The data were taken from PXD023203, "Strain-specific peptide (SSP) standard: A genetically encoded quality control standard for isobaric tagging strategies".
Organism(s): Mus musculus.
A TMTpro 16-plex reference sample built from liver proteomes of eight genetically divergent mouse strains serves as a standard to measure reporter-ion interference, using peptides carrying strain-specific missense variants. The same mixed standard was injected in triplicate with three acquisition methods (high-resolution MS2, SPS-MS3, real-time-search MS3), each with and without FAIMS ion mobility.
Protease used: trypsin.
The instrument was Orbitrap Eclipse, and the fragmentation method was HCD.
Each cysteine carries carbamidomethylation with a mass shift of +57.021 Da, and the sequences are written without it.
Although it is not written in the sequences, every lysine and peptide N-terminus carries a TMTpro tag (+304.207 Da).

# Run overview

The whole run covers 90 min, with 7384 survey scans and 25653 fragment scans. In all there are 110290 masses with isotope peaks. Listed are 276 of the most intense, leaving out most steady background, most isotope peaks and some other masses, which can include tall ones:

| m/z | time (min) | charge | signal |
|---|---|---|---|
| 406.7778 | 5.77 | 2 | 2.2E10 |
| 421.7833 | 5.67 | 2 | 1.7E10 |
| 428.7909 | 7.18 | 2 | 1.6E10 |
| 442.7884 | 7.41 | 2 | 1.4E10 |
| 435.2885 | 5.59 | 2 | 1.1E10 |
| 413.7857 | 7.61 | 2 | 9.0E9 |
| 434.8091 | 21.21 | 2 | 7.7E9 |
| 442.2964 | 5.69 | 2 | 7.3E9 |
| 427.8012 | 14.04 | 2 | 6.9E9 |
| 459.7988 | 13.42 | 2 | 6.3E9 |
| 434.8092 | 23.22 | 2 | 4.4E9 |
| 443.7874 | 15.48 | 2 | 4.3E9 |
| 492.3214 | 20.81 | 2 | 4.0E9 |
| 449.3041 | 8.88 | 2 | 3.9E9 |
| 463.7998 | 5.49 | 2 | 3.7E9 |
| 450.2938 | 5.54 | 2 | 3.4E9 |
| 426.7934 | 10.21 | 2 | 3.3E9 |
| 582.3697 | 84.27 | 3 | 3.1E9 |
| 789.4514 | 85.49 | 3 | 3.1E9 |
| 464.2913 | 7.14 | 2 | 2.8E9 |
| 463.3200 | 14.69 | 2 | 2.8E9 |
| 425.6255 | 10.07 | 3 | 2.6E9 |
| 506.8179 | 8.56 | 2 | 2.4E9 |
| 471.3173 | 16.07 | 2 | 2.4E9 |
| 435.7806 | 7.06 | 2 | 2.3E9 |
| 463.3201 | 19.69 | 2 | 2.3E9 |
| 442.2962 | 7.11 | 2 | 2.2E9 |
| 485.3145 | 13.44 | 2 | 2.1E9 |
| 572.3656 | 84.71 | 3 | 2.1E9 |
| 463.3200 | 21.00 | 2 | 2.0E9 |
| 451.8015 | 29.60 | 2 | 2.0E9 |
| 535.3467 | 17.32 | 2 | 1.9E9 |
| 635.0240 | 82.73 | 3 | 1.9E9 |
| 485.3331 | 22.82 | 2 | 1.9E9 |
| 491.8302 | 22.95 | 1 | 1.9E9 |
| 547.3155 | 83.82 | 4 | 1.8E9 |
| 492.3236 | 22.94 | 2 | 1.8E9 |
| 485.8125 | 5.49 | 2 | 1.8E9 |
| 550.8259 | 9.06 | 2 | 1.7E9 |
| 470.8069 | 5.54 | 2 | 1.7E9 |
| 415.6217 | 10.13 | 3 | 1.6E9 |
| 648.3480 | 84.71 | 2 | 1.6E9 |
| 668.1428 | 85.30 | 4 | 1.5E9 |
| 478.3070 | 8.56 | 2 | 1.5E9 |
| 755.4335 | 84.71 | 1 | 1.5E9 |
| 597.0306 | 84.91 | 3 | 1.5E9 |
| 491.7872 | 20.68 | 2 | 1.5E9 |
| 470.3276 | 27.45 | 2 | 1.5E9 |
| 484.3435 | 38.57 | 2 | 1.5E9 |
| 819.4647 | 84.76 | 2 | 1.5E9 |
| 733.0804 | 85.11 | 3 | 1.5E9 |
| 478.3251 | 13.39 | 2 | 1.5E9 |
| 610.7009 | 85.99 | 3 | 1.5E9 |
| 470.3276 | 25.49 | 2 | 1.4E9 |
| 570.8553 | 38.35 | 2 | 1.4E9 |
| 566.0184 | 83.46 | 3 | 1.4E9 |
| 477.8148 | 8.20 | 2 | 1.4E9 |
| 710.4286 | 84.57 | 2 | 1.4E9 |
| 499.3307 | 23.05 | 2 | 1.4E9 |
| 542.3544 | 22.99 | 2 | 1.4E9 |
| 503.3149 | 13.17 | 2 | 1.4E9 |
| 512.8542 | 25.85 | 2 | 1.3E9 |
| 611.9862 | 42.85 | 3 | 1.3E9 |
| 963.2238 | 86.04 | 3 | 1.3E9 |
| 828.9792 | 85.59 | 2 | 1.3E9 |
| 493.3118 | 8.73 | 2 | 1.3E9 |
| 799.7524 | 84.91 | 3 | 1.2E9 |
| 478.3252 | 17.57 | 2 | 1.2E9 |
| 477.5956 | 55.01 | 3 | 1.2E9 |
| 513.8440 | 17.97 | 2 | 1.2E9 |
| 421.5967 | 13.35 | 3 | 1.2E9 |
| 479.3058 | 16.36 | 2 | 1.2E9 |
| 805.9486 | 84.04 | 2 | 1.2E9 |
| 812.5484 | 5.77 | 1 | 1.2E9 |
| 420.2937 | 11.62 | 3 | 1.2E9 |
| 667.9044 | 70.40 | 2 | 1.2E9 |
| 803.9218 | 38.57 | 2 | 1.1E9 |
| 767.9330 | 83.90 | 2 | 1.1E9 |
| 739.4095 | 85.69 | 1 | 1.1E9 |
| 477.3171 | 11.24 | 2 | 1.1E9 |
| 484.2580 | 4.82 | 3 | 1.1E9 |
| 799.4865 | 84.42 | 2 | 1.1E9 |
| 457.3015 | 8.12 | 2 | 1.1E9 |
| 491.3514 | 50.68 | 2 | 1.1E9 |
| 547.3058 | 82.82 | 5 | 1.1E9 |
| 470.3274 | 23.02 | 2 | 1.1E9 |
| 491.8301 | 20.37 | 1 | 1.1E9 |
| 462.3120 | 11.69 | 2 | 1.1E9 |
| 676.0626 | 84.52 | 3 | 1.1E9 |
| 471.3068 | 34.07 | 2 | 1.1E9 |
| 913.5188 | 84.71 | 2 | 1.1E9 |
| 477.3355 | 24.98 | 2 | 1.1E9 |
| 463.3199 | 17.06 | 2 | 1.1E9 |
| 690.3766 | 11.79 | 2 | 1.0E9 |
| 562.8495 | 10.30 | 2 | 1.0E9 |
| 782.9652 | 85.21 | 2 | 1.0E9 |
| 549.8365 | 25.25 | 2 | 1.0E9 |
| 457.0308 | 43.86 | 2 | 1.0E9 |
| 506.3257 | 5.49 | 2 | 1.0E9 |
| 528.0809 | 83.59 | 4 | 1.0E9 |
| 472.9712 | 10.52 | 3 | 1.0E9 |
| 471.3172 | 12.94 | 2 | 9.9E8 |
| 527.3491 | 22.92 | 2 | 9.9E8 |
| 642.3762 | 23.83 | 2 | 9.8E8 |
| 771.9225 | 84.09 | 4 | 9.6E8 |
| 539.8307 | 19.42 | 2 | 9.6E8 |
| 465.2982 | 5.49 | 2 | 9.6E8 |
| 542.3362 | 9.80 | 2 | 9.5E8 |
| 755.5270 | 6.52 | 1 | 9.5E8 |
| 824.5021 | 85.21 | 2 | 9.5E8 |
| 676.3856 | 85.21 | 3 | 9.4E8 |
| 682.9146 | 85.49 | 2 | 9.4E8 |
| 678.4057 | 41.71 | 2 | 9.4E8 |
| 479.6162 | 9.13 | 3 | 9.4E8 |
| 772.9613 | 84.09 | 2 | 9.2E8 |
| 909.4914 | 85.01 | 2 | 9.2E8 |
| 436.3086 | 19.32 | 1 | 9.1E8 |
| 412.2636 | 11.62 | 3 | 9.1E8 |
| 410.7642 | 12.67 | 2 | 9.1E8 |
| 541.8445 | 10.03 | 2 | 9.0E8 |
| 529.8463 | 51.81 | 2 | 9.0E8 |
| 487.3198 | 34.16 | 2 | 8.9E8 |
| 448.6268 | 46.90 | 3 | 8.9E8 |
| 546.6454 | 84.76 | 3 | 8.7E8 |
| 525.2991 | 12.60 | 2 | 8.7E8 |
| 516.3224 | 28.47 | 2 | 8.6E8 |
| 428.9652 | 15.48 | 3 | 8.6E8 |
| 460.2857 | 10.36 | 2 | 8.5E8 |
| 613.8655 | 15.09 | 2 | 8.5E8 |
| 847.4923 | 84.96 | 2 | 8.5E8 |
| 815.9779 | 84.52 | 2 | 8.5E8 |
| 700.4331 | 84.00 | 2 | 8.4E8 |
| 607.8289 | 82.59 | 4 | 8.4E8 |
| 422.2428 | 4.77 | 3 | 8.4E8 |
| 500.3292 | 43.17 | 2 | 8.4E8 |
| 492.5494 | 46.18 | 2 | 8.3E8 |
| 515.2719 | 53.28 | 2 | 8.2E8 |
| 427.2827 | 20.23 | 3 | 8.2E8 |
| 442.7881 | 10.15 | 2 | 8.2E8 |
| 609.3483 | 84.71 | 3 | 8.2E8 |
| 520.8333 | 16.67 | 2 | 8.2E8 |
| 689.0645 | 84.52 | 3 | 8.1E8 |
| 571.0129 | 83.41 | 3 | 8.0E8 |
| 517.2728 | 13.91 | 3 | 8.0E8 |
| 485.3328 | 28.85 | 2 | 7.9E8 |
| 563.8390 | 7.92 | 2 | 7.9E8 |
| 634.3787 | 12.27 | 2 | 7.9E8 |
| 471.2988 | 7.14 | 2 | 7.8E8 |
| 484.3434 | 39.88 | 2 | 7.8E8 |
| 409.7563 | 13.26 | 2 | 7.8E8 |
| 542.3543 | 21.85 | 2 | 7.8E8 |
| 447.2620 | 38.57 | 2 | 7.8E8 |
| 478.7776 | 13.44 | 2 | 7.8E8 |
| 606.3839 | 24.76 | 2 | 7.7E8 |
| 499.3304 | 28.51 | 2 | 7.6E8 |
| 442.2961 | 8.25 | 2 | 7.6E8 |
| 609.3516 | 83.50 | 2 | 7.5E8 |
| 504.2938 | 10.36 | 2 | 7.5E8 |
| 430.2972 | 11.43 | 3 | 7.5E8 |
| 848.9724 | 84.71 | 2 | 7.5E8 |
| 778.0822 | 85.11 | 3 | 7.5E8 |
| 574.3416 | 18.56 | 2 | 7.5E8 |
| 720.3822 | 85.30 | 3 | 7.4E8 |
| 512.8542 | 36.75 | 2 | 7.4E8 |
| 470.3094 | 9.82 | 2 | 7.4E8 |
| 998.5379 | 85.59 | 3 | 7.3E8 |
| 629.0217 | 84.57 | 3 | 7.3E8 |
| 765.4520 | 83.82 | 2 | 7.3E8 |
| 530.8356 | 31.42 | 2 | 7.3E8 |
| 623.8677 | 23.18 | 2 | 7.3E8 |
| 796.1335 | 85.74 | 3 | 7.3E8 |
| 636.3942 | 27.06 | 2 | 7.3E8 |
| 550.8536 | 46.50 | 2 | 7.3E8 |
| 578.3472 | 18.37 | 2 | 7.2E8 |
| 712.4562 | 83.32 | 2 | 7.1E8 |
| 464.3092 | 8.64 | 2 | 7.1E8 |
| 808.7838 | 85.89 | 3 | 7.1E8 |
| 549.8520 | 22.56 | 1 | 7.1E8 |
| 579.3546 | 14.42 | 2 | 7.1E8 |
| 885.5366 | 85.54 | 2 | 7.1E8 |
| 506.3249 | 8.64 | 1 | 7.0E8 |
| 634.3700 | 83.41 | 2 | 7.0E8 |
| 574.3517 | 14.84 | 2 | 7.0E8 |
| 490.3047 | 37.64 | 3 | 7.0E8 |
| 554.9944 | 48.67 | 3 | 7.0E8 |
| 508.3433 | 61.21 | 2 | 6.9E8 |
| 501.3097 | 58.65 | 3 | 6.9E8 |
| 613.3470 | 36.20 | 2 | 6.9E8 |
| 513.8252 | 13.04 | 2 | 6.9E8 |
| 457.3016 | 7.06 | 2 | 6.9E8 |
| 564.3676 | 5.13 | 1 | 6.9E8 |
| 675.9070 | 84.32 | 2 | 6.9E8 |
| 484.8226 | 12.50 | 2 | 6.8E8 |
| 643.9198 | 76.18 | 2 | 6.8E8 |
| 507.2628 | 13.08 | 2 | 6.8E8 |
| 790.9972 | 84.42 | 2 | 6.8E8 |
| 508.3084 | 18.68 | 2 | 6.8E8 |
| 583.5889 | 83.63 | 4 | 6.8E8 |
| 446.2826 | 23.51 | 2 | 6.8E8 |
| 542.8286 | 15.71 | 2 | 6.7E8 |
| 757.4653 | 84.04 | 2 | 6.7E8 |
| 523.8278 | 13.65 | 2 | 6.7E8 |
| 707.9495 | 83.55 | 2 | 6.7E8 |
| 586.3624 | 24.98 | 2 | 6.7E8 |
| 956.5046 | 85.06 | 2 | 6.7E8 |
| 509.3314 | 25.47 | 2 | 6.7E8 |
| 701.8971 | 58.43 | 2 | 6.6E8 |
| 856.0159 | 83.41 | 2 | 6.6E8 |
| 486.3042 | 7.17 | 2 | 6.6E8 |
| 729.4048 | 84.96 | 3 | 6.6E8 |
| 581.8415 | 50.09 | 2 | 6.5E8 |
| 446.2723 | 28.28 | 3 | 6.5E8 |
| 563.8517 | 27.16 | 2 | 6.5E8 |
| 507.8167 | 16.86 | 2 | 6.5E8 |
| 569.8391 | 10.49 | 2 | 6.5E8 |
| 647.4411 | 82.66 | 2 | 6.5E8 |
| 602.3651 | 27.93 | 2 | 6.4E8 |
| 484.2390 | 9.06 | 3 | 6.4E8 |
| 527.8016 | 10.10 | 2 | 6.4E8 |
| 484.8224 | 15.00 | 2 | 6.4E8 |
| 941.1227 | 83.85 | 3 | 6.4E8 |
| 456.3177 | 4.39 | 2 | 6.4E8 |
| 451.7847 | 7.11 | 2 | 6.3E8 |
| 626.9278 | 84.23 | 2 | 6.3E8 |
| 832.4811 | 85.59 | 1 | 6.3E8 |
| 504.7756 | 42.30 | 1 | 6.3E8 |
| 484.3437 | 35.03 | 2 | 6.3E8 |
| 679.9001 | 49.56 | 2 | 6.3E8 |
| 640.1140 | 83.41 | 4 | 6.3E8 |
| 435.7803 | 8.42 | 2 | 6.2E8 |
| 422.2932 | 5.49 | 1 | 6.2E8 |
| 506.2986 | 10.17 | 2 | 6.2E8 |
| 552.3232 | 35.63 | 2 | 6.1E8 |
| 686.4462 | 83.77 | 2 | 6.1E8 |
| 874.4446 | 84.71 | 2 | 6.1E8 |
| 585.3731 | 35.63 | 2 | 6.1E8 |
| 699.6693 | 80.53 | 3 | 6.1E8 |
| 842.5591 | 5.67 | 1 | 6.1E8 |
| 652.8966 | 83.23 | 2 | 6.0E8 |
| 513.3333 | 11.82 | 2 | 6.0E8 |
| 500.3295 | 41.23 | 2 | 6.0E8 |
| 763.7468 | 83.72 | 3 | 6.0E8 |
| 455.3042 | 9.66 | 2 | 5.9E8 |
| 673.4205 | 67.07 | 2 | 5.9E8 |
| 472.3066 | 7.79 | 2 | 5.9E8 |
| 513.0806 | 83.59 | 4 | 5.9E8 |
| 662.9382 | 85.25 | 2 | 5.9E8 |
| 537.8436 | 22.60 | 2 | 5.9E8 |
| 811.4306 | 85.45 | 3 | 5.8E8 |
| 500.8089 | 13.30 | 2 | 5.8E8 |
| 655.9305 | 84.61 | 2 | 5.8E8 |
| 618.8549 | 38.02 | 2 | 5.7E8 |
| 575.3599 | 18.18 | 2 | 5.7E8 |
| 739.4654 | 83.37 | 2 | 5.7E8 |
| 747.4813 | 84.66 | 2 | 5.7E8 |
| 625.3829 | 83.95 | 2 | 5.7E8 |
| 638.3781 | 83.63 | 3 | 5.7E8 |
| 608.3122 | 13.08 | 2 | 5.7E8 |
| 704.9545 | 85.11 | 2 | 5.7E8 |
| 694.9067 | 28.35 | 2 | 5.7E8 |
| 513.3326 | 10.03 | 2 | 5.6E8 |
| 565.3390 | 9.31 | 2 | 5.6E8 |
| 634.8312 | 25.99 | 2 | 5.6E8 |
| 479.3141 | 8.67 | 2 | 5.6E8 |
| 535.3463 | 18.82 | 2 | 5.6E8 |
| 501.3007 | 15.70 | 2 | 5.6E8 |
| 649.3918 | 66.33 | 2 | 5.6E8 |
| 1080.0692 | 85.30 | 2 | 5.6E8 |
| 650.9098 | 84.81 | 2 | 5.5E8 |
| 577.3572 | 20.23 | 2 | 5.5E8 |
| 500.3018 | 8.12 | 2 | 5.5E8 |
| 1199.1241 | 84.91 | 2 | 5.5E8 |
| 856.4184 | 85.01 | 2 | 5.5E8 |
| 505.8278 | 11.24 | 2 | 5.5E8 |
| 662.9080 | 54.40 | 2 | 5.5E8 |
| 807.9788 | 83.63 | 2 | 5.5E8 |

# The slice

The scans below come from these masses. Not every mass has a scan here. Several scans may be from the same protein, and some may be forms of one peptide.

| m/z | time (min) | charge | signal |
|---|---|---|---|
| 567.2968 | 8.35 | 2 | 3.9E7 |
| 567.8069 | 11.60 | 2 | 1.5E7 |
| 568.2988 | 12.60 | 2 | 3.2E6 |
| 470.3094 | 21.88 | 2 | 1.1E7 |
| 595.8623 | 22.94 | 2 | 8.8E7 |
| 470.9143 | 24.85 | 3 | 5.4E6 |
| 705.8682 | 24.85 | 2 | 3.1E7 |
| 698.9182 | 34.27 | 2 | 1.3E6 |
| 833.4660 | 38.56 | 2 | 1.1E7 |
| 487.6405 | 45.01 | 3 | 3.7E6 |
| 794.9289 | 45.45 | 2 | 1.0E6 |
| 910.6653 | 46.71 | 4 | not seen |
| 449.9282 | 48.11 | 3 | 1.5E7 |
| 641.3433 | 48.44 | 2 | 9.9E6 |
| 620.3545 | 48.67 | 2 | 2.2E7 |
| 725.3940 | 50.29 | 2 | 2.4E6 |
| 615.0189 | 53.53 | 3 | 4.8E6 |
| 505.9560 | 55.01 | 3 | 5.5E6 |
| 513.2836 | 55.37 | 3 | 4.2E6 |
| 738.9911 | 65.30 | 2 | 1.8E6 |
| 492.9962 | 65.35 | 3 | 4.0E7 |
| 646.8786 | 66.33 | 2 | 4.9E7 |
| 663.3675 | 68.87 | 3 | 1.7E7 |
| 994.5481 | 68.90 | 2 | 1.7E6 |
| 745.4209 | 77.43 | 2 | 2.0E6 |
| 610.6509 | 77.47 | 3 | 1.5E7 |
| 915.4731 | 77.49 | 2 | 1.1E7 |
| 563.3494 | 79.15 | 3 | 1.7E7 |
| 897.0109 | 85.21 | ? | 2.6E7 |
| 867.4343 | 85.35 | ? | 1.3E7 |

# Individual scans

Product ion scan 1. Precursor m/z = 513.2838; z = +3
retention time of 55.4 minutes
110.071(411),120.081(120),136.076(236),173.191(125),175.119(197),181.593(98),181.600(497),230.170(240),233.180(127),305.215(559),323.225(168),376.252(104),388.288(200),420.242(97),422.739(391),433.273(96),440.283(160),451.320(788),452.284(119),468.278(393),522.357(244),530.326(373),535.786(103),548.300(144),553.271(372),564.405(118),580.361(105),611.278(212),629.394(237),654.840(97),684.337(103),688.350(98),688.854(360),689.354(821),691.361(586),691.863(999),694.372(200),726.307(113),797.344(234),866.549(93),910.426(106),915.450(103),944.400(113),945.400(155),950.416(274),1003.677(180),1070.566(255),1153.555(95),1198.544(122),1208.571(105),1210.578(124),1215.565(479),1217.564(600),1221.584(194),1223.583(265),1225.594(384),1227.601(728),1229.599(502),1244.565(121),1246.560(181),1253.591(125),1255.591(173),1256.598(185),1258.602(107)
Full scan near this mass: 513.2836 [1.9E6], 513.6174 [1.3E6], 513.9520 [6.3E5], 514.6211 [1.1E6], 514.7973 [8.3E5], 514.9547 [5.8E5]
Putative IDs:
  YPEIEEK, carrying a sodium ion in place of a proton (+21.982 Da) at an undetermined site, probability 90%
Peak annotations: y1 (451.32) | y2 (580.36) | y4^2 (422.74) | y6 (1070.57) | y6^2 (535.79) | b1 (468.28) | b3 (694.37) | a1 (440.28) | immonium Y (136.08) | intact tag (305.22)

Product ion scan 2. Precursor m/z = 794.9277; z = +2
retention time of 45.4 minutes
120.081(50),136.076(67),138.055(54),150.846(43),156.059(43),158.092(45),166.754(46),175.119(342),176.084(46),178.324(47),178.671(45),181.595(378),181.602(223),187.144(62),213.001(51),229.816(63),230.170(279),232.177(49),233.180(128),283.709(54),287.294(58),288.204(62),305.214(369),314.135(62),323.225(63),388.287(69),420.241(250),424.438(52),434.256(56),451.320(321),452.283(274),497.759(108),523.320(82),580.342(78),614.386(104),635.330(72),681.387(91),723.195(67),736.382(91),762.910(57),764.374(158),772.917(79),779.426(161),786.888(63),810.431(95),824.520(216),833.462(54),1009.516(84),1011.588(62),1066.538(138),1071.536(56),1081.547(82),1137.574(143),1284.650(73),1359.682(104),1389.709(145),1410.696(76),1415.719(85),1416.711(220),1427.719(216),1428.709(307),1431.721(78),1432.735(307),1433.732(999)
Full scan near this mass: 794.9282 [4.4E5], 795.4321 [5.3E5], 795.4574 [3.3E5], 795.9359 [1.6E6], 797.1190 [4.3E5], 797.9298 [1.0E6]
Putative IDs:
  FAGTETTSTTLR, probability 99%
Peak annotations: y1 (175.12) | y2 (288.20) | y7 (779.43) | y9 (1009.52) | y10 (1066.54) | y11 (1137.57) | b1 (452.28) | b2 (523.32) | b3 (580.34) | b4 (681.39) | b5 (810.43) | y1-NH3 (158.09) | b8-H2O (1081.55) | immonium F (120.08) | intact tag (305.21)

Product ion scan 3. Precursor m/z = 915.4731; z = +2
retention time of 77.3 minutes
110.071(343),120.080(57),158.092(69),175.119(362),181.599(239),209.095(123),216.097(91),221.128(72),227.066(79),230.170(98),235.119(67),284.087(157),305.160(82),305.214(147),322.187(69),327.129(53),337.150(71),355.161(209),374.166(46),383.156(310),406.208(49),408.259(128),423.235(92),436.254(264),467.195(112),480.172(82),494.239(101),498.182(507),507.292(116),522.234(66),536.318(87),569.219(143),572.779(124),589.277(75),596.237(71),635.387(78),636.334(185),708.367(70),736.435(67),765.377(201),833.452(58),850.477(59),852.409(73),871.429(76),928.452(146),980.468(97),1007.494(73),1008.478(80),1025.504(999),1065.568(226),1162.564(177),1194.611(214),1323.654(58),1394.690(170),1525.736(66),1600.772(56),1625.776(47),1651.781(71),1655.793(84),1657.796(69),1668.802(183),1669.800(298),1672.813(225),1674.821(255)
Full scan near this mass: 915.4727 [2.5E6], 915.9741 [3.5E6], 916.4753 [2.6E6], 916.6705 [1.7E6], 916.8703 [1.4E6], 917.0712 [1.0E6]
Putative IDs:
  MAEESQNTVLTFR, probability 99%
Peak annotations: y1 (175.12) | y2 (322.19) | y3 (423.24) | y4 (536.32) | y5 (635.39) | y6 (736.44) | y7 (850.48) | y9 (1065.57) | y10 (1194.61) | y11 (1323.65) | y12 (1394.69) | b1 (436.25) | b2 (507.29) | b3 (636.33) | b4 (765.38) | b5 (852.41) | b6 (980.47) | y1-NH3 (158.09) | y2-NH3 (305.16) | y3-NH3 (406.21) | y7-NH3 (833.45) | a1 (408.26) | immonium F (120.08) | intact tag (305.21)

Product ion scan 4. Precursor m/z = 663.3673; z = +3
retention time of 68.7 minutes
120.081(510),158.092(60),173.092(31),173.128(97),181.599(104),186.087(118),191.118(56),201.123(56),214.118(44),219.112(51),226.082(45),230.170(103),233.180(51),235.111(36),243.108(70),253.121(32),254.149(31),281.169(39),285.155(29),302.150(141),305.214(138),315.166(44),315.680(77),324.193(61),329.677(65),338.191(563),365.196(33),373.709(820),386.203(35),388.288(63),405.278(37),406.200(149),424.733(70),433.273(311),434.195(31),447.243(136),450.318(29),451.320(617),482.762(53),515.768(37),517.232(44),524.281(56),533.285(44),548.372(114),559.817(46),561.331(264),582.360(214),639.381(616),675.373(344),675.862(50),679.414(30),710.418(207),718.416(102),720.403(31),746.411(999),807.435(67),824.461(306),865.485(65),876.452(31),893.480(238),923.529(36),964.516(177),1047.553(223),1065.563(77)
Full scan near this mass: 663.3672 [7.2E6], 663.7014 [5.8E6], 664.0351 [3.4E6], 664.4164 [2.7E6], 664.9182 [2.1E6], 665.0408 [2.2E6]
Putative IDs:
  QQNAFATVNAGMK, probability 99%
Peak annotations: y1 (451.32) | y2 (582.36) | y3 (639.38) | y4 (710.42) | y5 (824.46) | y6 (923.53) | b1 (433.27) | b2 (561.33) | b3 (675.37) | b4 (746.41) | b5 (893.48) | b6 (964.52) | b7 (1065.56) | y5-NH3 (807.44) | b5-NH3 (876.45) | b7-H2O (1047.55) | a1 (405.28) | a4 (718.42) | a5 (865.49) | internal-NA-CO (158.09) | internal-AT (173.09) | internal-TV-CO (173.13) | internal-NA (186.09) | internal-AF-CO (191.12) | internal-TV (201.12) | internal-VN (214.12) | internal-AF (219.11) | internal-QN (243.11) | internal-VNA (285.16) | internal-TVN (315.17) | internal-ATVN (386.20) | immonium F (120.08) | intact tag (305.21)

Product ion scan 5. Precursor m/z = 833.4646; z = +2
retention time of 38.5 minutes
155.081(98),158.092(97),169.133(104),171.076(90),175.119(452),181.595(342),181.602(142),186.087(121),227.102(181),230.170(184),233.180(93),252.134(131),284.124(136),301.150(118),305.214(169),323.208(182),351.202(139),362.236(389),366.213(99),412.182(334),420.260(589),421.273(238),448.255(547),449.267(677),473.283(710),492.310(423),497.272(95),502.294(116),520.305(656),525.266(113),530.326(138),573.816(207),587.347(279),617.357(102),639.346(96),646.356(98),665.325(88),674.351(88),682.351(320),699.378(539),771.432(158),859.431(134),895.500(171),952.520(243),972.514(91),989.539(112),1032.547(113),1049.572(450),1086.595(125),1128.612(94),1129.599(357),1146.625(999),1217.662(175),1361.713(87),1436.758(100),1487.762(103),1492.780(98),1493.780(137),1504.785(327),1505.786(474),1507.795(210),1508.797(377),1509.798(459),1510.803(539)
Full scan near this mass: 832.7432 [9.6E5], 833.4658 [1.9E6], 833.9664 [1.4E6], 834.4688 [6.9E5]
Putative IDs:
  GSAPPGPVPEGQIR, probability 99%
Peak annotations: y1 (175.12) | y4 (473.28) | y6 (699.38) | y8 (895.50) | y8^2 (448.26) | y9 (952.52) | y10 (1049.57) | y11 (1146.63) | y11^2 (573.82) | y12 (1217.66) | b1 (362.24) | b2 (449.27) | b3 (520.31) | b4 (617.36) | b6 (771.43) | y1-NH3 (158.09) | y6-NH3 (682.35) | y10-NH3 (1032.55) | y11-H2O (1128.61) | y11-NH3 (1129.60) | b3-H2O (502.29) | b12-NH3 (1361.71) | a2 (421.27) | a3 (492.31) | internal-PG (155.08) | internal-GQ (186.09) | internal-PE (227.10) | internal-PPG (252.13) | internal-PEG (284.12) | internal-PGPV (351.20) | internal-PEGQ (412.18) | internal-PEGQI (525.27) | intact tag (305.21)

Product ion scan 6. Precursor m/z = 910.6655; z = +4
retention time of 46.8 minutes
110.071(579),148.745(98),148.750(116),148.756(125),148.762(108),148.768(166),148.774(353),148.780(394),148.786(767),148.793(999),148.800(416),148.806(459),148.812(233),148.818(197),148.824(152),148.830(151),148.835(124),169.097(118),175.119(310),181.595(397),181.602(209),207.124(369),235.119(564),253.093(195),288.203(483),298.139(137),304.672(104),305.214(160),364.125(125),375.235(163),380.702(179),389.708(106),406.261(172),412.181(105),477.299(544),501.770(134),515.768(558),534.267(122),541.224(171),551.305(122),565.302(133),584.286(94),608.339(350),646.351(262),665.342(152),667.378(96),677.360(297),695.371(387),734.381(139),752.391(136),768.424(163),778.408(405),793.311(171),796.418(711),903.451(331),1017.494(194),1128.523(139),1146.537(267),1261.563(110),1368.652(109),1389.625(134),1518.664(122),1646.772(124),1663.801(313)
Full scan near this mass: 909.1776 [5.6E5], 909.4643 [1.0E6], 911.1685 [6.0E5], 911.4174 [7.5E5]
Putative IDs:
  TAMSTPHVAEPAENEHDEQDENGAEASAELR, probability 99%
Peak annotations: y1 (175.12) | y2 (288.20) | y6 (646.35) | y9 (903.45) | y10 (1017.49) | y11 (1146.54) | y12 (1261.56) | y13 (1389.63) | y14 (1518.66) | b1 (406.26) | b2 (477.30) | b3 (608.34) | b4 (695.37) | b5 (796.42) | b7^2 (515.77) | b8^2 (565.30) | b10^2 (665.34) | y11-H2O (1128.52) | b4-H2O (677.36) | b5-H2O (778.41) | a4 (667.38) | a5 (768.42) | internal-PA (169.10) | internal-PH-CO (207.12) | internal-PH (235.12) | internal-HD (253.09) | internal-AEP (298.14) | internal-PAEN (412.18) | internal-PHVAE (534.27) | internal-PAENE (541.22) | immonium H (110.07) | intact tag (305.21)

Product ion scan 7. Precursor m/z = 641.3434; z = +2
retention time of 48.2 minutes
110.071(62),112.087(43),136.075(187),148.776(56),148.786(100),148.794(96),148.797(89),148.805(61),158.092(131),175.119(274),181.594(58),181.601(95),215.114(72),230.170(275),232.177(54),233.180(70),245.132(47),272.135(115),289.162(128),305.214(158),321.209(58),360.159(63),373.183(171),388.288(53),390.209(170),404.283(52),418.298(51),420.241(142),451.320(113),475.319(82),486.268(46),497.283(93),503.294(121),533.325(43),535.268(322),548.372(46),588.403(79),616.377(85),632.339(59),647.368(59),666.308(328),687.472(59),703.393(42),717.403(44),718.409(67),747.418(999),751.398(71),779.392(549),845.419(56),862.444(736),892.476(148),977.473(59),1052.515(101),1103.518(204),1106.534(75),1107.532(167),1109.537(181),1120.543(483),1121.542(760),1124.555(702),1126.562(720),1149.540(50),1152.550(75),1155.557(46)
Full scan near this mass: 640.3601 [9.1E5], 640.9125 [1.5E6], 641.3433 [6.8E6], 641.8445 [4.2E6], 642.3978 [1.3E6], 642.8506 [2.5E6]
Putative IDs:
  DDMLITGGR, probability 99%
Peak annotations: y1 (175.12) | y3 (289.16) | y4 (390.21) | y5 (503.29) | y6 (616.38) | y7 (747.42) | y8 (862.44) | b1 (420.24) | b2 (535.27) | b3 (666.31) | b4 (779.39) | b5 (892.48) | y1-NH3 (158.09) | y2-NH3 (215.11) | y3-NH3 (272.14) | y4-NH3 (373.18) | y5-NH3 (486.27) | y8-NH3 (845.42) | a4 (751.40) | precursor-H2O^2 (632.34) | internal-ML (245.13) | internal-DML (360.16) | immonium R-NH3 (112.09) | intact tag (305.21)

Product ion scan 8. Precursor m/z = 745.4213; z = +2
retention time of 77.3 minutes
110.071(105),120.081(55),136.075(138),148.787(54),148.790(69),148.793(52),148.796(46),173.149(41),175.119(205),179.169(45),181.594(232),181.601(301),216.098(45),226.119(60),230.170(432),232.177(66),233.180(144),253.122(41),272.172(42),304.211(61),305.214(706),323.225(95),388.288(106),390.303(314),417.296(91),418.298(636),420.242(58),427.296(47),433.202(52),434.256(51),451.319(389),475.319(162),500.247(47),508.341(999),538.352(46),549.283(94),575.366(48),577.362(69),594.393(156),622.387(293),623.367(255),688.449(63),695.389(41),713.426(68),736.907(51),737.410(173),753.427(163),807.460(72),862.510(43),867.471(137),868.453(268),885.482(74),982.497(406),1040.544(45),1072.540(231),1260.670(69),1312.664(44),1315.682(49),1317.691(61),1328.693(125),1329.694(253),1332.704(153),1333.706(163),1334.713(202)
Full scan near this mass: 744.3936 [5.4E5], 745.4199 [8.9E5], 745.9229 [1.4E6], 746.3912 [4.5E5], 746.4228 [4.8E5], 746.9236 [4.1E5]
Putative IDs:
  IGFMNN[Deamidated]GK, probability 99%
Peak annotations: y1 (451.32) | y2 (508.34) | y3 (623.37) | y4 (737.41) | y5 (868.45) | y7 (1072.54) | b1 (418.30) | b2 (475.32) | b3 (622.39) | b4 (753.43) | b5 (867.47) | b6 (982.50) | a1 (390.30) | a3 (594.39) | precursor-NH3^2 (736.91) | immonium F (120.08) | intact tag (305.21)

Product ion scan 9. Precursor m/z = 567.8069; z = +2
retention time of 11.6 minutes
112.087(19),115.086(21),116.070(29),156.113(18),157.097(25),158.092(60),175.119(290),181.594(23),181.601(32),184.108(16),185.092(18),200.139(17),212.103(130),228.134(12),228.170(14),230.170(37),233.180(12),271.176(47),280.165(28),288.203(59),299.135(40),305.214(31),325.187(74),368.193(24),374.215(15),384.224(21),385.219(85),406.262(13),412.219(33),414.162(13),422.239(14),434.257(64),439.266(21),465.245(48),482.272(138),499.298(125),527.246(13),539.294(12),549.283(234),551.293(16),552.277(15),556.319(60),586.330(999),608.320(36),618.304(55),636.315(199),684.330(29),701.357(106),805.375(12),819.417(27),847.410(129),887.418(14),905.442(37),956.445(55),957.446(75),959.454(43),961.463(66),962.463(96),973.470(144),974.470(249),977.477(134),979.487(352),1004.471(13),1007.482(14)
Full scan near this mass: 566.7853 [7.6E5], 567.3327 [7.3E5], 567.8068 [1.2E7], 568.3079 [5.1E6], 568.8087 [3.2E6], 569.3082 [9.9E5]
Putative IDs:
  EDSPNLR, probability 98%
Peak annotations: y1 (175.12) | y2 (288.20) | y4 (499.30) | y5 (586.33) | y6 (701.36) | b1 (434.26) | b2 (549.28) | b3 (636.32) | b5 (847.41) | y1-NH3 (158.09) | y2-NH3 (271.18) | y3-NH3 (385.22) | y4-NH3 (482.27) | y6-NH3 (684.33) | b3-H2O (618.30) | a1 (406.26) | a3 (608.32) | a5 (819.42) | internal-SP-CO (157.10) | internal-PN-CO (184.11) | internal-SP (185.09) | internal-NL-CO (200.14) | internal-PN (212.10) | internal-NL (228.13) | internal-SPN (299.14) | internal-PNL (325.19) | internal-SPNL (412.22) | internal-DSPN (414.16) | immonium R-NH3 (112.09) | intact tag (305.21)

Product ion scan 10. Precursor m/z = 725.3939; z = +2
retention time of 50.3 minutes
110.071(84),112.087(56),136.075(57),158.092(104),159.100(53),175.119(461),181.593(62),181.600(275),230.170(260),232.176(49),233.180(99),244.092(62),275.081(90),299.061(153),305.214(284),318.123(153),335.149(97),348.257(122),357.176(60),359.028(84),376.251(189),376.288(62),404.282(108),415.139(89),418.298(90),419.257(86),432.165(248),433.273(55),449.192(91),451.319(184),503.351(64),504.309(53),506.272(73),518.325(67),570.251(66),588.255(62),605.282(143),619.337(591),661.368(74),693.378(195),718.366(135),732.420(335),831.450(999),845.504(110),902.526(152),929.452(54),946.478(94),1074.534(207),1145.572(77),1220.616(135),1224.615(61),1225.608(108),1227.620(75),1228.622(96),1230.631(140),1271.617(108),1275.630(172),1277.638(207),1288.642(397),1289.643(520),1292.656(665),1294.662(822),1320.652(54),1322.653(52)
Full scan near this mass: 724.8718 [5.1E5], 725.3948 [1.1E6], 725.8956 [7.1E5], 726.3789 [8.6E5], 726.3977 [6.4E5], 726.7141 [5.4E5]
Putative IDs:
  AGADIIGVNCR, probability 99%
Peak annotations: y1 (175.12) | y2 (335.15) | y3 (449.19) | y5 (605.28) | y6 (718.37) | y7 (831.45) | y8 (946.48) | y10 (1074.53) | b1 (376.25) | b2 (433.27) | b3 (504.31) | b4 (619.34) | b5 (732.42) | b6 (845.50) | b7 (902.53) | y1-NH3 (158.09) | y2-NH3 (318.12) | y3-NH3 (432.17) | y5-NH3 (588.26) | y8-NH3 (929.45) | a1 (348.26) | internal-GAD (244.09) | internal-NC (275.08) | internal-GADI (357.18) | immonium R-NH3 (112.09) | intact tag (305.21)

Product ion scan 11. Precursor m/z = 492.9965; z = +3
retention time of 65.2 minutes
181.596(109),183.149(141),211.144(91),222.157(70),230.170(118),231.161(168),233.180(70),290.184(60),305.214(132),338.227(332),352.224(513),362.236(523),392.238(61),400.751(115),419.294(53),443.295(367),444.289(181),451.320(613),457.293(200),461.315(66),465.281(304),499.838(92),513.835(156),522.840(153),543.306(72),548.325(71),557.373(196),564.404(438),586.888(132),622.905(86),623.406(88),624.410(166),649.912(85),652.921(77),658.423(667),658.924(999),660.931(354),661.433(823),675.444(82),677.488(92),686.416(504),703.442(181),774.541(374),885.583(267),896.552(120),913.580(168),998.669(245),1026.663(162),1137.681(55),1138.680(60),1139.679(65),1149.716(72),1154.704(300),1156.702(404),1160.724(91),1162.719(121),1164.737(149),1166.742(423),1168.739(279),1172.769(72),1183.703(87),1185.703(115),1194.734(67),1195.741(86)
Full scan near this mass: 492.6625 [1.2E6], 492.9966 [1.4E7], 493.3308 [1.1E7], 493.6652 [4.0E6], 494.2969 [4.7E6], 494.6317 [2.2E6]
Putative IDs:
  RLEPIIK, probability 99%
Peak annotations: y1 (451.32) | y2 (564.40) | y3 (677.49) | y4 (774.54) | b1 (461.32) | b1^2 (231.16) | b3 (703.44) | b3^2 (352.22) | b4^2 (400.75) | b5 (913.58) | b5^2 (457.29) | b6 (1026.66) | b6^2 (513.84) | b2-NH3 (557.37) | b3-NH3 (686.42) | b4-NH3^2 (392.24) | b5-NH3 (896.55) | a3 (675.44) | a5 (885.58) | a6 (998.67) | intact tag (305.21)

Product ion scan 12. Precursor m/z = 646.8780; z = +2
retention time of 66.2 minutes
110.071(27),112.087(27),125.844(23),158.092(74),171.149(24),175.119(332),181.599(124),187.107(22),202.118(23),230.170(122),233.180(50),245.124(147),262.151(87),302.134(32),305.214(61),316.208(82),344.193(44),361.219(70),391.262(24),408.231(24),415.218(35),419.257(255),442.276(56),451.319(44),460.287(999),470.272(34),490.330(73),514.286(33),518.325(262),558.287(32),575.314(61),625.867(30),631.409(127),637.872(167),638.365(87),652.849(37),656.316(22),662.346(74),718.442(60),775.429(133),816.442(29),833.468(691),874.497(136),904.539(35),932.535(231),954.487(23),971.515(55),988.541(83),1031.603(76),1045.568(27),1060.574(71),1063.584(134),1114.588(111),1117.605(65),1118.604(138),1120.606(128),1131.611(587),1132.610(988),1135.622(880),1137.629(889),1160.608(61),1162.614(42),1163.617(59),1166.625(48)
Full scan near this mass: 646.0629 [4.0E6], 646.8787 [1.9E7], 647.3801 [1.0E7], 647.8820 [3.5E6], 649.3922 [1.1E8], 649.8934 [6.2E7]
Putative IDs:
  NVLSDVVSR, probability 99%
Peak annotations: y1 (175.12) | y2 (262.15) | y3 (361.22) | y4 (460.29) | y5 (575.31) | y6 (662.35) | y7 (775.43) | y8 (874.50) | b1 (419.26) | b2 (518.33) | b3 (631.41) | b4 (718.44) | b5 (833.47) | b6 (932.54) | b7 (1031.60) | y1-NH3 (158.09) | y2-NH3 (245.12) | y3-NH3 (344.19) | y4-H2O (442.28) | y5-NH3 (558.29) | b5-NH3 (816.44) | a1 (391.26) | a2 (490.33) | a6 (904.54) | precursor-H2O^2 (637.87) | precursor-NH3^2 (638.37) | internal-VS (187.11) | internal-SDV (302.13) | internal-VLSD (415.22) | immonium R-NH3 (112.09) | intact tag (305.21)

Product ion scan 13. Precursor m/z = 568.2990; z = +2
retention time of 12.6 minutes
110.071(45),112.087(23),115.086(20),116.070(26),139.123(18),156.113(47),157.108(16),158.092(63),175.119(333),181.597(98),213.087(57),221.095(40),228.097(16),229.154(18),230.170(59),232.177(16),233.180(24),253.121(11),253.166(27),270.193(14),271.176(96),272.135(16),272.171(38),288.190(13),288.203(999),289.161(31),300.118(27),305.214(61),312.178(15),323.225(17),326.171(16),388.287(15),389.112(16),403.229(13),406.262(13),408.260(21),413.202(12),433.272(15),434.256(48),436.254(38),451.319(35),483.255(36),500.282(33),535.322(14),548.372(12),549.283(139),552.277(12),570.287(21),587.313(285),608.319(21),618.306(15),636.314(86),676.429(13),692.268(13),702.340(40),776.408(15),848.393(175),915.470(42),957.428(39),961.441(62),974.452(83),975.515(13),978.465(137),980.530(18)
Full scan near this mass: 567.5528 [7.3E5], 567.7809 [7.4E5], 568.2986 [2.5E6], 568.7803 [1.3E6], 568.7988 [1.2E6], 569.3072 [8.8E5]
Against scan 9, the neutral mass is about 0.98 Da heavier. Shared peaks include that scan's b1, b2, b3, y1 and y2. Shifted by that mass: scan 9's b5 to 848.39, y4 to 500.28, y5 to 587.31, y6 to 702.34.
Putative IDs:
  EDSPN[Deamidated]LR, probability 99%
Peak annotations: y1 (175.12) | y2 (288.20) | y3 (403.23) | y4 (500.28) | y5 (587.31) | y6 (702.34) | b1 (434.26) | b2 (549.28) | b3 (636.31) | b5 (848.39) | y1-H2O (157.11) | y1-NH3 (158.09) | y2-H2O (270.19) | y2-NH3 (271.18) | y4-NH3 (483.26) | y5-NH3 (570.29) | b3-H2O (618.31) | a1 (406.26) | a3 (608.32) | internal-PN[Deamidated] (213.09) | internal-DSP (300.12) | internal-PN[Deamidated]L (326.17) | internal-SPN[Deamidated]L (413.20) | immonium R-NH3 (112.09) | intact tag (305.21)

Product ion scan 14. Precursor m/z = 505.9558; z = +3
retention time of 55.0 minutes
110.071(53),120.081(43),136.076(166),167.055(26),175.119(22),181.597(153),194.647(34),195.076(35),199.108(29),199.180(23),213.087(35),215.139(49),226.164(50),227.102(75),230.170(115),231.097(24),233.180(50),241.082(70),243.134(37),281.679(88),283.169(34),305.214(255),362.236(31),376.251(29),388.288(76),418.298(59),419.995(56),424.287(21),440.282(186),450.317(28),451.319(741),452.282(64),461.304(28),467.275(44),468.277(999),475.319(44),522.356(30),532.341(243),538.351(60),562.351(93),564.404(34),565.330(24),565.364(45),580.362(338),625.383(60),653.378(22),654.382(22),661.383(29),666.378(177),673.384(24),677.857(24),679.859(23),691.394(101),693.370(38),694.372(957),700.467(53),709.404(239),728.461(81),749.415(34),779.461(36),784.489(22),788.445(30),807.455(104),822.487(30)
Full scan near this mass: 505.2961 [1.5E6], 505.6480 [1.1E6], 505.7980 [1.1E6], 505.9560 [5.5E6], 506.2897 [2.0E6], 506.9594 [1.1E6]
Compared with scan 1, the neutral mass is about 21.98 Da lighter. Shared peaks include scan 1's b1, b3, y1 and y2.
Putative IDs:
  YPEIEEK, probability 98%
Peak annotations: y1 (451.32) | y1^2 (226.16) | y2 (580.36) | y3 (709.40) | y4 (822.49) | b1 (468.28) | b2 (565.33) | b3 (694.37) | b4 (807.46) | y2-H2O (562.35) | y2-H2O^2 (281.68) | y3-H2O (691.39) | a1 (440.28) | a3 (666.38) | a4 (779.46) | internal-PE-CO (199.11) | internal-EI-CO (215.14) | internal-PE (227.10) | internal-EI (243.13) | immonium Y (136.08) | intact tag (305.21)

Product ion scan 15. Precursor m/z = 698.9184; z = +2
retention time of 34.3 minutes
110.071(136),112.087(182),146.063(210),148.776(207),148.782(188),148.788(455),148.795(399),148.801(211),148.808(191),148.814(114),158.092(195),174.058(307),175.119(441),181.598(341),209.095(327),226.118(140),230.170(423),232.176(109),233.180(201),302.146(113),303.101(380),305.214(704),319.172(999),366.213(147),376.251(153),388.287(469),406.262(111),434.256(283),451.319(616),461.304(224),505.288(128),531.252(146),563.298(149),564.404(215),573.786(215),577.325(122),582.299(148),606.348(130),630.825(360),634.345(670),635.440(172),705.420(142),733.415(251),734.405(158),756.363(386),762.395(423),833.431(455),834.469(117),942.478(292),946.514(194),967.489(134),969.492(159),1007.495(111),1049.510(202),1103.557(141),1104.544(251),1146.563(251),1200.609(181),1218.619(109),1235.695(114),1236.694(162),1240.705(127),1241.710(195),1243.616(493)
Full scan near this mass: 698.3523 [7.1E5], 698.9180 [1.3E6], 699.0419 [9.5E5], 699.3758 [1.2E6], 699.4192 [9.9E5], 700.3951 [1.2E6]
Putative IDs:
  ET[Formyl]AQALK, probability 40%
  ET[Formyl]AQAIK, probability 40%
  AQEEAIK, probability 10%
Peak annotations (first sequence): y1 (451.32) | y2 (564.40) | y3 (635.44) | b1 (434.26) | b2 (563.30) | b4 (762.40) | b5 (833.43) | b6 (946.51) | a1 (406.26) | a4 (734.41) | intact tag (305.21)

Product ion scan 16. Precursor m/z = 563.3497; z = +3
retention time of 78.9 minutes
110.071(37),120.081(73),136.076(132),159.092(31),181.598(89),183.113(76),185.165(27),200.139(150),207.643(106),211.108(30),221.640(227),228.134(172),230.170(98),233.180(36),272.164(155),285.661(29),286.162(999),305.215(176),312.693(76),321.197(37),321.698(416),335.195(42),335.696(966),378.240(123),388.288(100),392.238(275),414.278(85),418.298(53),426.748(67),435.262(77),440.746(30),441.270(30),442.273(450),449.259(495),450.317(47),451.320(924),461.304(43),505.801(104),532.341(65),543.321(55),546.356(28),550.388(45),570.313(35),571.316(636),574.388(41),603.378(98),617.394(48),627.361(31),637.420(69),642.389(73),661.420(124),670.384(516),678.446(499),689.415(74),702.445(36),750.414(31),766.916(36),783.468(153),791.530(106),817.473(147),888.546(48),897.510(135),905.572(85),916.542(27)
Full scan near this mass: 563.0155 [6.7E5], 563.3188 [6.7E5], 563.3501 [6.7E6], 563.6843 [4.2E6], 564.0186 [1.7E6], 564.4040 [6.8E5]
Putative IDs:
  HEVININLK, probability 99%
Peak annotations: y1 (451.32) | y3 (678.45) | y4 (791.53) | y5 (905.57) | b1 (442.27) | b1^2 (221.64) | b2 (571.32) | b2^2 (286.16) | b3 (670.38) | b3^2 (335.70) | b4 (783.47) | b4^2 (392.24) | b5 (897.51) | b5^2 (449.26) | b6^2 (505.80) | y3-NH3 (661.42) | y5-NH3 (888.55) | b5-NH3^2 (440.75) | a1 (414.28) | a2 (543.32) | a3 (642.39) | internal-IN-CO (200.14) | internal-IN (228.13) | immonium H (110.07) | intact tag (305.22)

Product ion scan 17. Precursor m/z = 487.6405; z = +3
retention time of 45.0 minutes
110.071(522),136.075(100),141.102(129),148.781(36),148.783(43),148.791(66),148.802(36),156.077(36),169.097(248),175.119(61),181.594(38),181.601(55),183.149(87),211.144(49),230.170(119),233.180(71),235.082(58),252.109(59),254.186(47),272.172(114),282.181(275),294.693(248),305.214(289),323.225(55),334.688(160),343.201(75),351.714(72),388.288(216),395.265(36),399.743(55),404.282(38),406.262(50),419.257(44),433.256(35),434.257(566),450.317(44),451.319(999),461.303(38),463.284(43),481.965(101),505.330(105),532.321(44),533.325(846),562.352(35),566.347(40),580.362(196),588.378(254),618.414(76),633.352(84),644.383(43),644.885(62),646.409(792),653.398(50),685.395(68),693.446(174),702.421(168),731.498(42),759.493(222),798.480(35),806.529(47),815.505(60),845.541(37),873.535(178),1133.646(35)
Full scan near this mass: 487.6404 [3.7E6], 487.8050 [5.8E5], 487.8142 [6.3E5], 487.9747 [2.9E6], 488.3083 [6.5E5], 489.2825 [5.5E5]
Putative IDs:
  EVLLNHK, probability 99%
Peak annotations: y1 (451.32) | y2 (588.38) | y2^2 (294.69) | y3 (702.42) | y3^2 (351.71) | y4 (815.51) | b1 (434.26) | b2 (533.33) | b3 (646.41) | b4 (759.49) | b5 (873.54) | y3-NH3 (685.40) | y3-NH3^2 (343.20) | y4-NH3 (798.48) | y4-NH3^2 (399.74) | a1 (406.26) | a2 (505.33) | a3 (618.41) | a4 (731.50) | a5 (845.54) | precursor-NH3^3 (481.97) | internal-NH (252.11) | immonium H (110.07) | intact tag (305.21)

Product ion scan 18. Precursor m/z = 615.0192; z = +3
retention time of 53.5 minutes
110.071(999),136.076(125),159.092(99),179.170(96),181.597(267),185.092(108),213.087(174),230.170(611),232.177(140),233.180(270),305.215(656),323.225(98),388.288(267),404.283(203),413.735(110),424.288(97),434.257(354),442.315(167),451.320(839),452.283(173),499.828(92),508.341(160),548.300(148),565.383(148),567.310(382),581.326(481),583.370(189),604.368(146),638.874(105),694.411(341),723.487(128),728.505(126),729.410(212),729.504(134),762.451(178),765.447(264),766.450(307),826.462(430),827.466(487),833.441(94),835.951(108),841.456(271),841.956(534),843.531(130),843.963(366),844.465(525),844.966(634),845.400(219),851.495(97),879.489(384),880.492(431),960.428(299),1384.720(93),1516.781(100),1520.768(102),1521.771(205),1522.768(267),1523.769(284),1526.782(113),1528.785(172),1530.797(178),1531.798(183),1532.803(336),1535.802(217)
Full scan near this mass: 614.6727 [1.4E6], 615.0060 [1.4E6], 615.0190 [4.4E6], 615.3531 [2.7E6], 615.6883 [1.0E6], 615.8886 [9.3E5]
Putative IDs:
  FDYDDKK, probability 98%
Peak annotations: y1 (451.32) | y2^2 (442.32) | y3^2 (499.83) | y5^2 (638.87) | b1 (452.28) | b2 (567.31) | b4 (845.40) | b5 (960.43) | a1 (424.29) | immonium Y (136.08) | intact tag (305.22)
Probably mixed in: EFIANHPDYK (3+, m/z 614.67): b2 (581.33) | b3 (694.41) | y3 (729.41) | b4 (765.45) | y4 (826.46) | b5 (879.49)

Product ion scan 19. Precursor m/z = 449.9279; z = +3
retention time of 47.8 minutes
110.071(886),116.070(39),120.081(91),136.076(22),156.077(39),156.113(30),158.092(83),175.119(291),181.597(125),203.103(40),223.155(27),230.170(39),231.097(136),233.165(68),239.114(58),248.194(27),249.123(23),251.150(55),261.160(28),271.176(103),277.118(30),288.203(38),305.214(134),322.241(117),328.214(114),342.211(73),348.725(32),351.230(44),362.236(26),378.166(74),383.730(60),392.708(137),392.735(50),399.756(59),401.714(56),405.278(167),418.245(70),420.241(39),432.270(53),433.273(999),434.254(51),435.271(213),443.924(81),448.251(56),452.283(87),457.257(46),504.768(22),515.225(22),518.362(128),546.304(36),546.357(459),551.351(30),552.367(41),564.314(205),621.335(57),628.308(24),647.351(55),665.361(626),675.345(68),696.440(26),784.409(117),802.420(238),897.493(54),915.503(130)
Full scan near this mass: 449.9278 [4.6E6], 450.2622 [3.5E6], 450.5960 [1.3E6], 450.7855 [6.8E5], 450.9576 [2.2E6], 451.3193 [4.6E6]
Putative IDs:
  QLHTEFLR, probability 99%
Peak annotations: y1 (175.12) | y2 (288.20) | y3 (435.27) | y4 (564.31) | y5 (665.36) | y6 (802.42) | y6^2 (401.71) | y7 (915.50) | b1 (433.27) | b2 (546.36) | b3^2 (342.21) | b4^2 (392.74) | b5^2 (457.26) | y1-NH3 (158.09) | y2-NH3 (271.18) | y3-NH3 (418.25) | y4-H2O (546.30) | y5-H2O (647.35) | y6-H2O (784.41) | y6-H2O^2 (392.71) | y7-H2O (897.49) | b4-H2O^2 (383.73) | b5-H2O^2 (448.25) | a1 (405.28) | a2 (518.36) | precursor-H2O^3 (443.92) | internal-TE-CO (203.10) | internal-LH-CO (223.16) | internal-TE (231.10) | internal-FL-CO (233.17) | internal-HT (239.11) | internal-EF-CO (249.12) | internal-LH (251.15) | internal-FL (261.16) | internal-EF (277.12) | internal-TEF (378.17) | internal-HTEF (515.23) | immonium H (110.07) | immonium F (120.08) | intact tag (305.21)

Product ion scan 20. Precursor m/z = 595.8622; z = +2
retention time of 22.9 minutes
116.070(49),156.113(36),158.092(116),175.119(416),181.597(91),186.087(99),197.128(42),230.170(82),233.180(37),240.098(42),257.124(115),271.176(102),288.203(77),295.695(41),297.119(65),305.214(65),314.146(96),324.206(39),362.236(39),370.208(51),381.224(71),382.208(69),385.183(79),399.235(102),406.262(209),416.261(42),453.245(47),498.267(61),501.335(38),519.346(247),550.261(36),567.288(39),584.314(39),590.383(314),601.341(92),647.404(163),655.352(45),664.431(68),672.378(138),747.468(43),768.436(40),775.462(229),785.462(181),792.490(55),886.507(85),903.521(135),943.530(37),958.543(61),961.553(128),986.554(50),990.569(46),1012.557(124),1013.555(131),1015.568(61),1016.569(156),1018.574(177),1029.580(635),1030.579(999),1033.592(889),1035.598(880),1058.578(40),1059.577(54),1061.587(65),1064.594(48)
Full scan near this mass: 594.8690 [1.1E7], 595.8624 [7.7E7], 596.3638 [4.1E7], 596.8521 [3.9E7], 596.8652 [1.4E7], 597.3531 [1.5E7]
Putative IDs:
  TLAGQQIR, probability 99%
Peak annotations: y1 (175.12) | y2 (288.20) | y3 (416.26) | y5 (601.34) | y6 (672.38) | y7 (785.46) | b1 (406.26) | b2 (519.35) | b3 (590.38) | b4 (647.40) | b5 (775.46) | b6 (903.52) | y1-NH3 (158.09) | y2-NH3 (271.18) | y3-NH3 (399.24) | y5-NH3 (584.31) | y6-NH3 (655.35) | y7-NH3 (768.44) | b2-H2O (501.34) | a5 (747.47) | internal-AGQ (257.12) | internal-GQQ (314.15) | internal-QQI (370.21) | internal-AGQQ (385.18) | intact tag (305.21)

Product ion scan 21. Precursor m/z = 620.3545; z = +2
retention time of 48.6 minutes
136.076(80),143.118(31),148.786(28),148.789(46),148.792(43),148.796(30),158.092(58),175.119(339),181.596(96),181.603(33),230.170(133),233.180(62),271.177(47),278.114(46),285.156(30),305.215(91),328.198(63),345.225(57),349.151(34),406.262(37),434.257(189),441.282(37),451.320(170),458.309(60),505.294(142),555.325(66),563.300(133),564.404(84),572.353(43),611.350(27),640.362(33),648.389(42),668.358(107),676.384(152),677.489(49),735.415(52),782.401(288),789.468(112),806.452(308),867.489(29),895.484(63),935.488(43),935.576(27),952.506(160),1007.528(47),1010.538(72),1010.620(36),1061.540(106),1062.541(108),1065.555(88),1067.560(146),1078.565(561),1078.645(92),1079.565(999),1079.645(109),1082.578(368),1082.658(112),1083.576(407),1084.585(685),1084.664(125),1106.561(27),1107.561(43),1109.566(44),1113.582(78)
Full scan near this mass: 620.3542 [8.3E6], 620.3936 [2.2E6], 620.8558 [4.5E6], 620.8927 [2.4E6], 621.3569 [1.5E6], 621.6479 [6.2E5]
Putative IDs:
  EAYNLGIR, probability 99%
Peak annotations: y1 (175.12) | y3 (345.23) | y4 (458.31) | y5 (572.35) | y6 (735.42) | y7 (806.45) | b1 (434.26) | b2 (505.29) | b3 (668.36) | b4 (782.40) | b5 (895.48) | b6 (952.51) | y1-NH3 (158.09) | y2-NH3 (271.18) | y3-NH3 (328.20) | y4-NH3 (441.28) | y5-NH3 (555.33) | b6-NH3 (935.49) | a1 (406.26) | a3 (640.36) | a5 (867.49) | precursor-H2O^2 (611.35) | internal-NLG (285.16) | internal-AYN (349.15) | immonium Y (136.08) | intact tag (305.22)

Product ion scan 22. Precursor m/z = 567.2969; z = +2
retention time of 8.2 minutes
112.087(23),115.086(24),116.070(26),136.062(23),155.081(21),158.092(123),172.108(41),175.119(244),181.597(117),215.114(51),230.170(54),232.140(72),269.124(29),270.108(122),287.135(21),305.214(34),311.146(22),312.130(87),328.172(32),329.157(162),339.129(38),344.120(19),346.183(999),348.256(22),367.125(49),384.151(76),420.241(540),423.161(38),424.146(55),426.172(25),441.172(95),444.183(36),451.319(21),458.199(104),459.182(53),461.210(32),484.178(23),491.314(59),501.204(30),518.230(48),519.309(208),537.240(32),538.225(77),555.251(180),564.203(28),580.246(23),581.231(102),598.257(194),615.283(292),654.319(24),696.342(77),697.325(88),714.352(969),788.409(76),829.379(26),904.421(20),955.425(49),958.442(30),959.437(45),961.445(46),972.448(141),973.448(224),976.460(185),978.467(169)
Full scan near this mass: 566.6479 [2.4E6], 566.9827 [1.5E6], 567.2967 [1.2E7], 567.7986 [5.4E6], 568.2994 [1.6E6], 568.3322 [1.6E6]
Putative IDs:
  DVPGDNGR, probability 99%
Peak annotations: y1 (175.12) | y2 (232.14) | y3 (346.18) | y4 (461.21) | y5 (518.23) | y6 (615.28) | y7 (714.35) | b1 (420.24) | b2 (519.31) | b5 (788.41) | y1-NH3 (158.09) | y2-NH3 (215.11) | y3-H2O (328.17) | y3-NH3 (329.16) | y4-NH3 (444.18) | y5-NH3 (501.20) | y6-NH3 (598.26) | y7-H2O (696.34) | y7-NH3 (697.33) | a2 (491.31) | internal-PG (155.08) | internal-PGD (270.11) | internal-GDNG (344.12) | internal-PGDN (384.15) | internal-PGDNG (441.17) | immonium R-NH3 (112.09) | intact tag (305.21)

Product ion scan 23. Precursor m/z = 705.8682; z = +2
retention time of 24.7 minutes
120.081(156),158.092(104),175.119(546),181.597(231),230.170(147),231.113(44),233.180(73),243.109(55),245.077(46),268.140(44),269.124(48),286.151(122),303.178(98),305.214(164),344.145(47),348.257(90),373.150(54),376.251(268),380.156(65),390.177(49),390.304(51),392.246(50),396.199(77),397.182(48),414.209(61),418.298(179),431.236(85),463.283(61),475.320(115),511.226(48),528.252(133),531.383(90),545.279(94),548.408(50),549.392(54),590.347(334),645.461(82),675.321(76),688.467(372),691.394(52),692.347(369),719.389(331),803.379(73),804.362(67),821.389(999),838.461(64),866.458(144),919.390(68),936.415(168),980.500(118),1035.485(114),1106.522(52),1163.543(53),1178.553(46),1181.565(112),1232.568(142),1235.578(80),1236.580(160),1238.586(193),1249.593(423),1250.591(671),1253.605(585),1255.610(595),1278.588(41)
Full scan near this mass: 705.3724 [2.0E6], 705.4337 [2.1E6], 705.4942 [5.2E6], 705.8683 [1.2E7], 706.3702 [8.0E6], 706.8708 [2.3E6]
Putative IDs:
  AVDEFNQQR, probability 99%
Peak annotations: y1 (175.12) | y2 (303.18) | y3 (431.24) | y4 (545.28) | y5 (692.35) | y6 (821.39) | y7 (936.42) | y8 (1035.49) | b1 (376.25) | b2 (475.32) | b3 (590.35) | b4 (719.39) | b5 (866.46) | b6 (980.50) | y1-NH3 (158.09) | y2-NH3 (286.15) | y3-NH3 (414.21) | y4-NH3 (528.25) | y5-NH3 (675.32) | y6-H2O (803.38) | y6-NH3 (804.36) | y7-NH3 (919.39) | a1 (348.26) | a4 (691.39) | a5 (838.46) | internal-NQ (243.11) | internal-DE (245.08) | internal-VDE (344.15) | internal-FNQ (390.18) | immonium F (120.08) | intact tag (305.21)

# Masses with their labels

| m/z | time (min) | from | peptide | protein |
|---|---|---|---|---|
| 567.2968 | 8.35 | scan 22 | DVPGDNGR | Aox3 |
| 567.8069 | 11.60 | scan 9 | EDSPNLR | Gsto1 |
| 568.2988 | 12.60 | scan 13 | EDSPN[Deamidated]LR | Gsto1 |
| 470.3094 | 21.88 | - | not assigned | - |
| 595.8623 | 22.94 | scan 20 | TLAGQQIR | Aox3 |
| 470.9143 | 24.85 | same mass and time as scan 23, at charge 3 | AVDEFNQQR | Aox3 |
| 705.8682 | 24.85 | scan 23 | AVDEFNQQR | Aox3 |
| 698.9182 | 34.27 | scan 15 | ET[Formyl]AQALK (only a guess) | Rpl17 (or a close relative), if the peptide is right |
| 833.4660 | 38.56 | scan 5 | GSAPPGPVPEGQIR | Gsto1 |
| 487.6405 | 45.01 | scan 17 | EVLLNHK | Cyp2e1 |
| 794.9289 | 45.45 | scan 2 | FAGTETTSTTLR | Cyp2e1 (or a close relative) |
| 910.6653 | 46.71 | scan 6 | TAMSTPHVAEPAENEHDEQDENGAEASAELR | Msn |
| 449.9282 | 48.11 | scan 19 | QLHTEFLR | Bhmt2 |
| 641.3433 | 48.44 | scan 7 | DDMLITGGR | Aox3 (or a close relative) |
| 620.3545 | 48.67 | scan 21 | EAYNLGIR | Bhmt2 |
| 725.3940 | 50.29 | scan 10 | AGADIIGVNCR | Bhmt2 |
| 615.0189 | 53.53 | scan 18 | FDYDDKK | Cyp2e1 |
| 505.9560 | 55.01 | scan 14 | YPEIEEK | Cyp2e1 |
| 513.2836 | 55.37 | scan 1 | YPEIEEK with a sodium ion in place of a proton (+21.982 Da); the site is not settled | Cyp2e1 |
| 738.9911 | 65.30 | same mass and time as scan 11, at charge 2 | RLEPIIK | Aox3 |
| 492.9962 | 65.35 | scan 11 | RLEPIIK | Aox3 |
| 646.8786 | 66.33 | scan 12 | NVLSDVVSR | Aox3 |
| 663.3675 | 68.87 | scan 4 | QQNAFATVNAGMK | Aox3 |
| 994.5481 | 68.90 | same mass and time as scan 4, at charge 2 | QQNAFATVNAGMK | Aox3 |
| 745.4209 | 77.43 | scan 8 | IGFMNN[Deamidated]GK | Aox3 |
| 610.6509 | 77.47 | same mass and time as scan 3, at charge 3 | MAEESQNTVLTFR | Aox3 |
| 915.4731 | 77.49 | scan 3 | MAEESQNTVLTFR | Aox3 |
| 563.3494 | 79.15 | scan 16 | HEVININLK | Gsto1 (or a close relative) |
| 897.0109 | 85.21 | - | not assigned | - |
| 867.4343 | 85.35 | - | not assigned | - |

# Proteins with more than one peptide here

- Scans 1, 2, 14, 17 and 18: 4 peptides of Cytochrome P450 2E1 (Cyp2e1, Q05421). These scans cover residues 88-94, 189-195, 298-309 and 318-324 of its 493 residues. 1 of the peptides could also come from a close relative.
- Scans 3, 4, 7, 8, 11, 12, 20, 22 and 23: 9 peptides of Aldehyde oxidase 3 (Aox3, G3X982). These scans cover residues 225-237, 317-325, 343-350, 434-446, 646-653, 836-844, 853-860, 988-996 and 1105-1111 of its 1335 residues. 1 of the peptides could also come from a close relative.
- Scans 5, 9, 13 and 16: 3 peptides of Glutathione S-transferase omega-1 (Gsto1, O09131). These scans cover residues 12-25, 49-57 and 137-143 of its 240 residues. 1 of the peptides could also come from a close relative.
- Scans 10, 19 and 21: 3 peptides of S-methylmethionine--homocysteine S-methyltransferase BHMT2 (Bhmt2, Q91WS4). These scans cover residues 58-65, 199-209 and 278-285 of its 363 residues.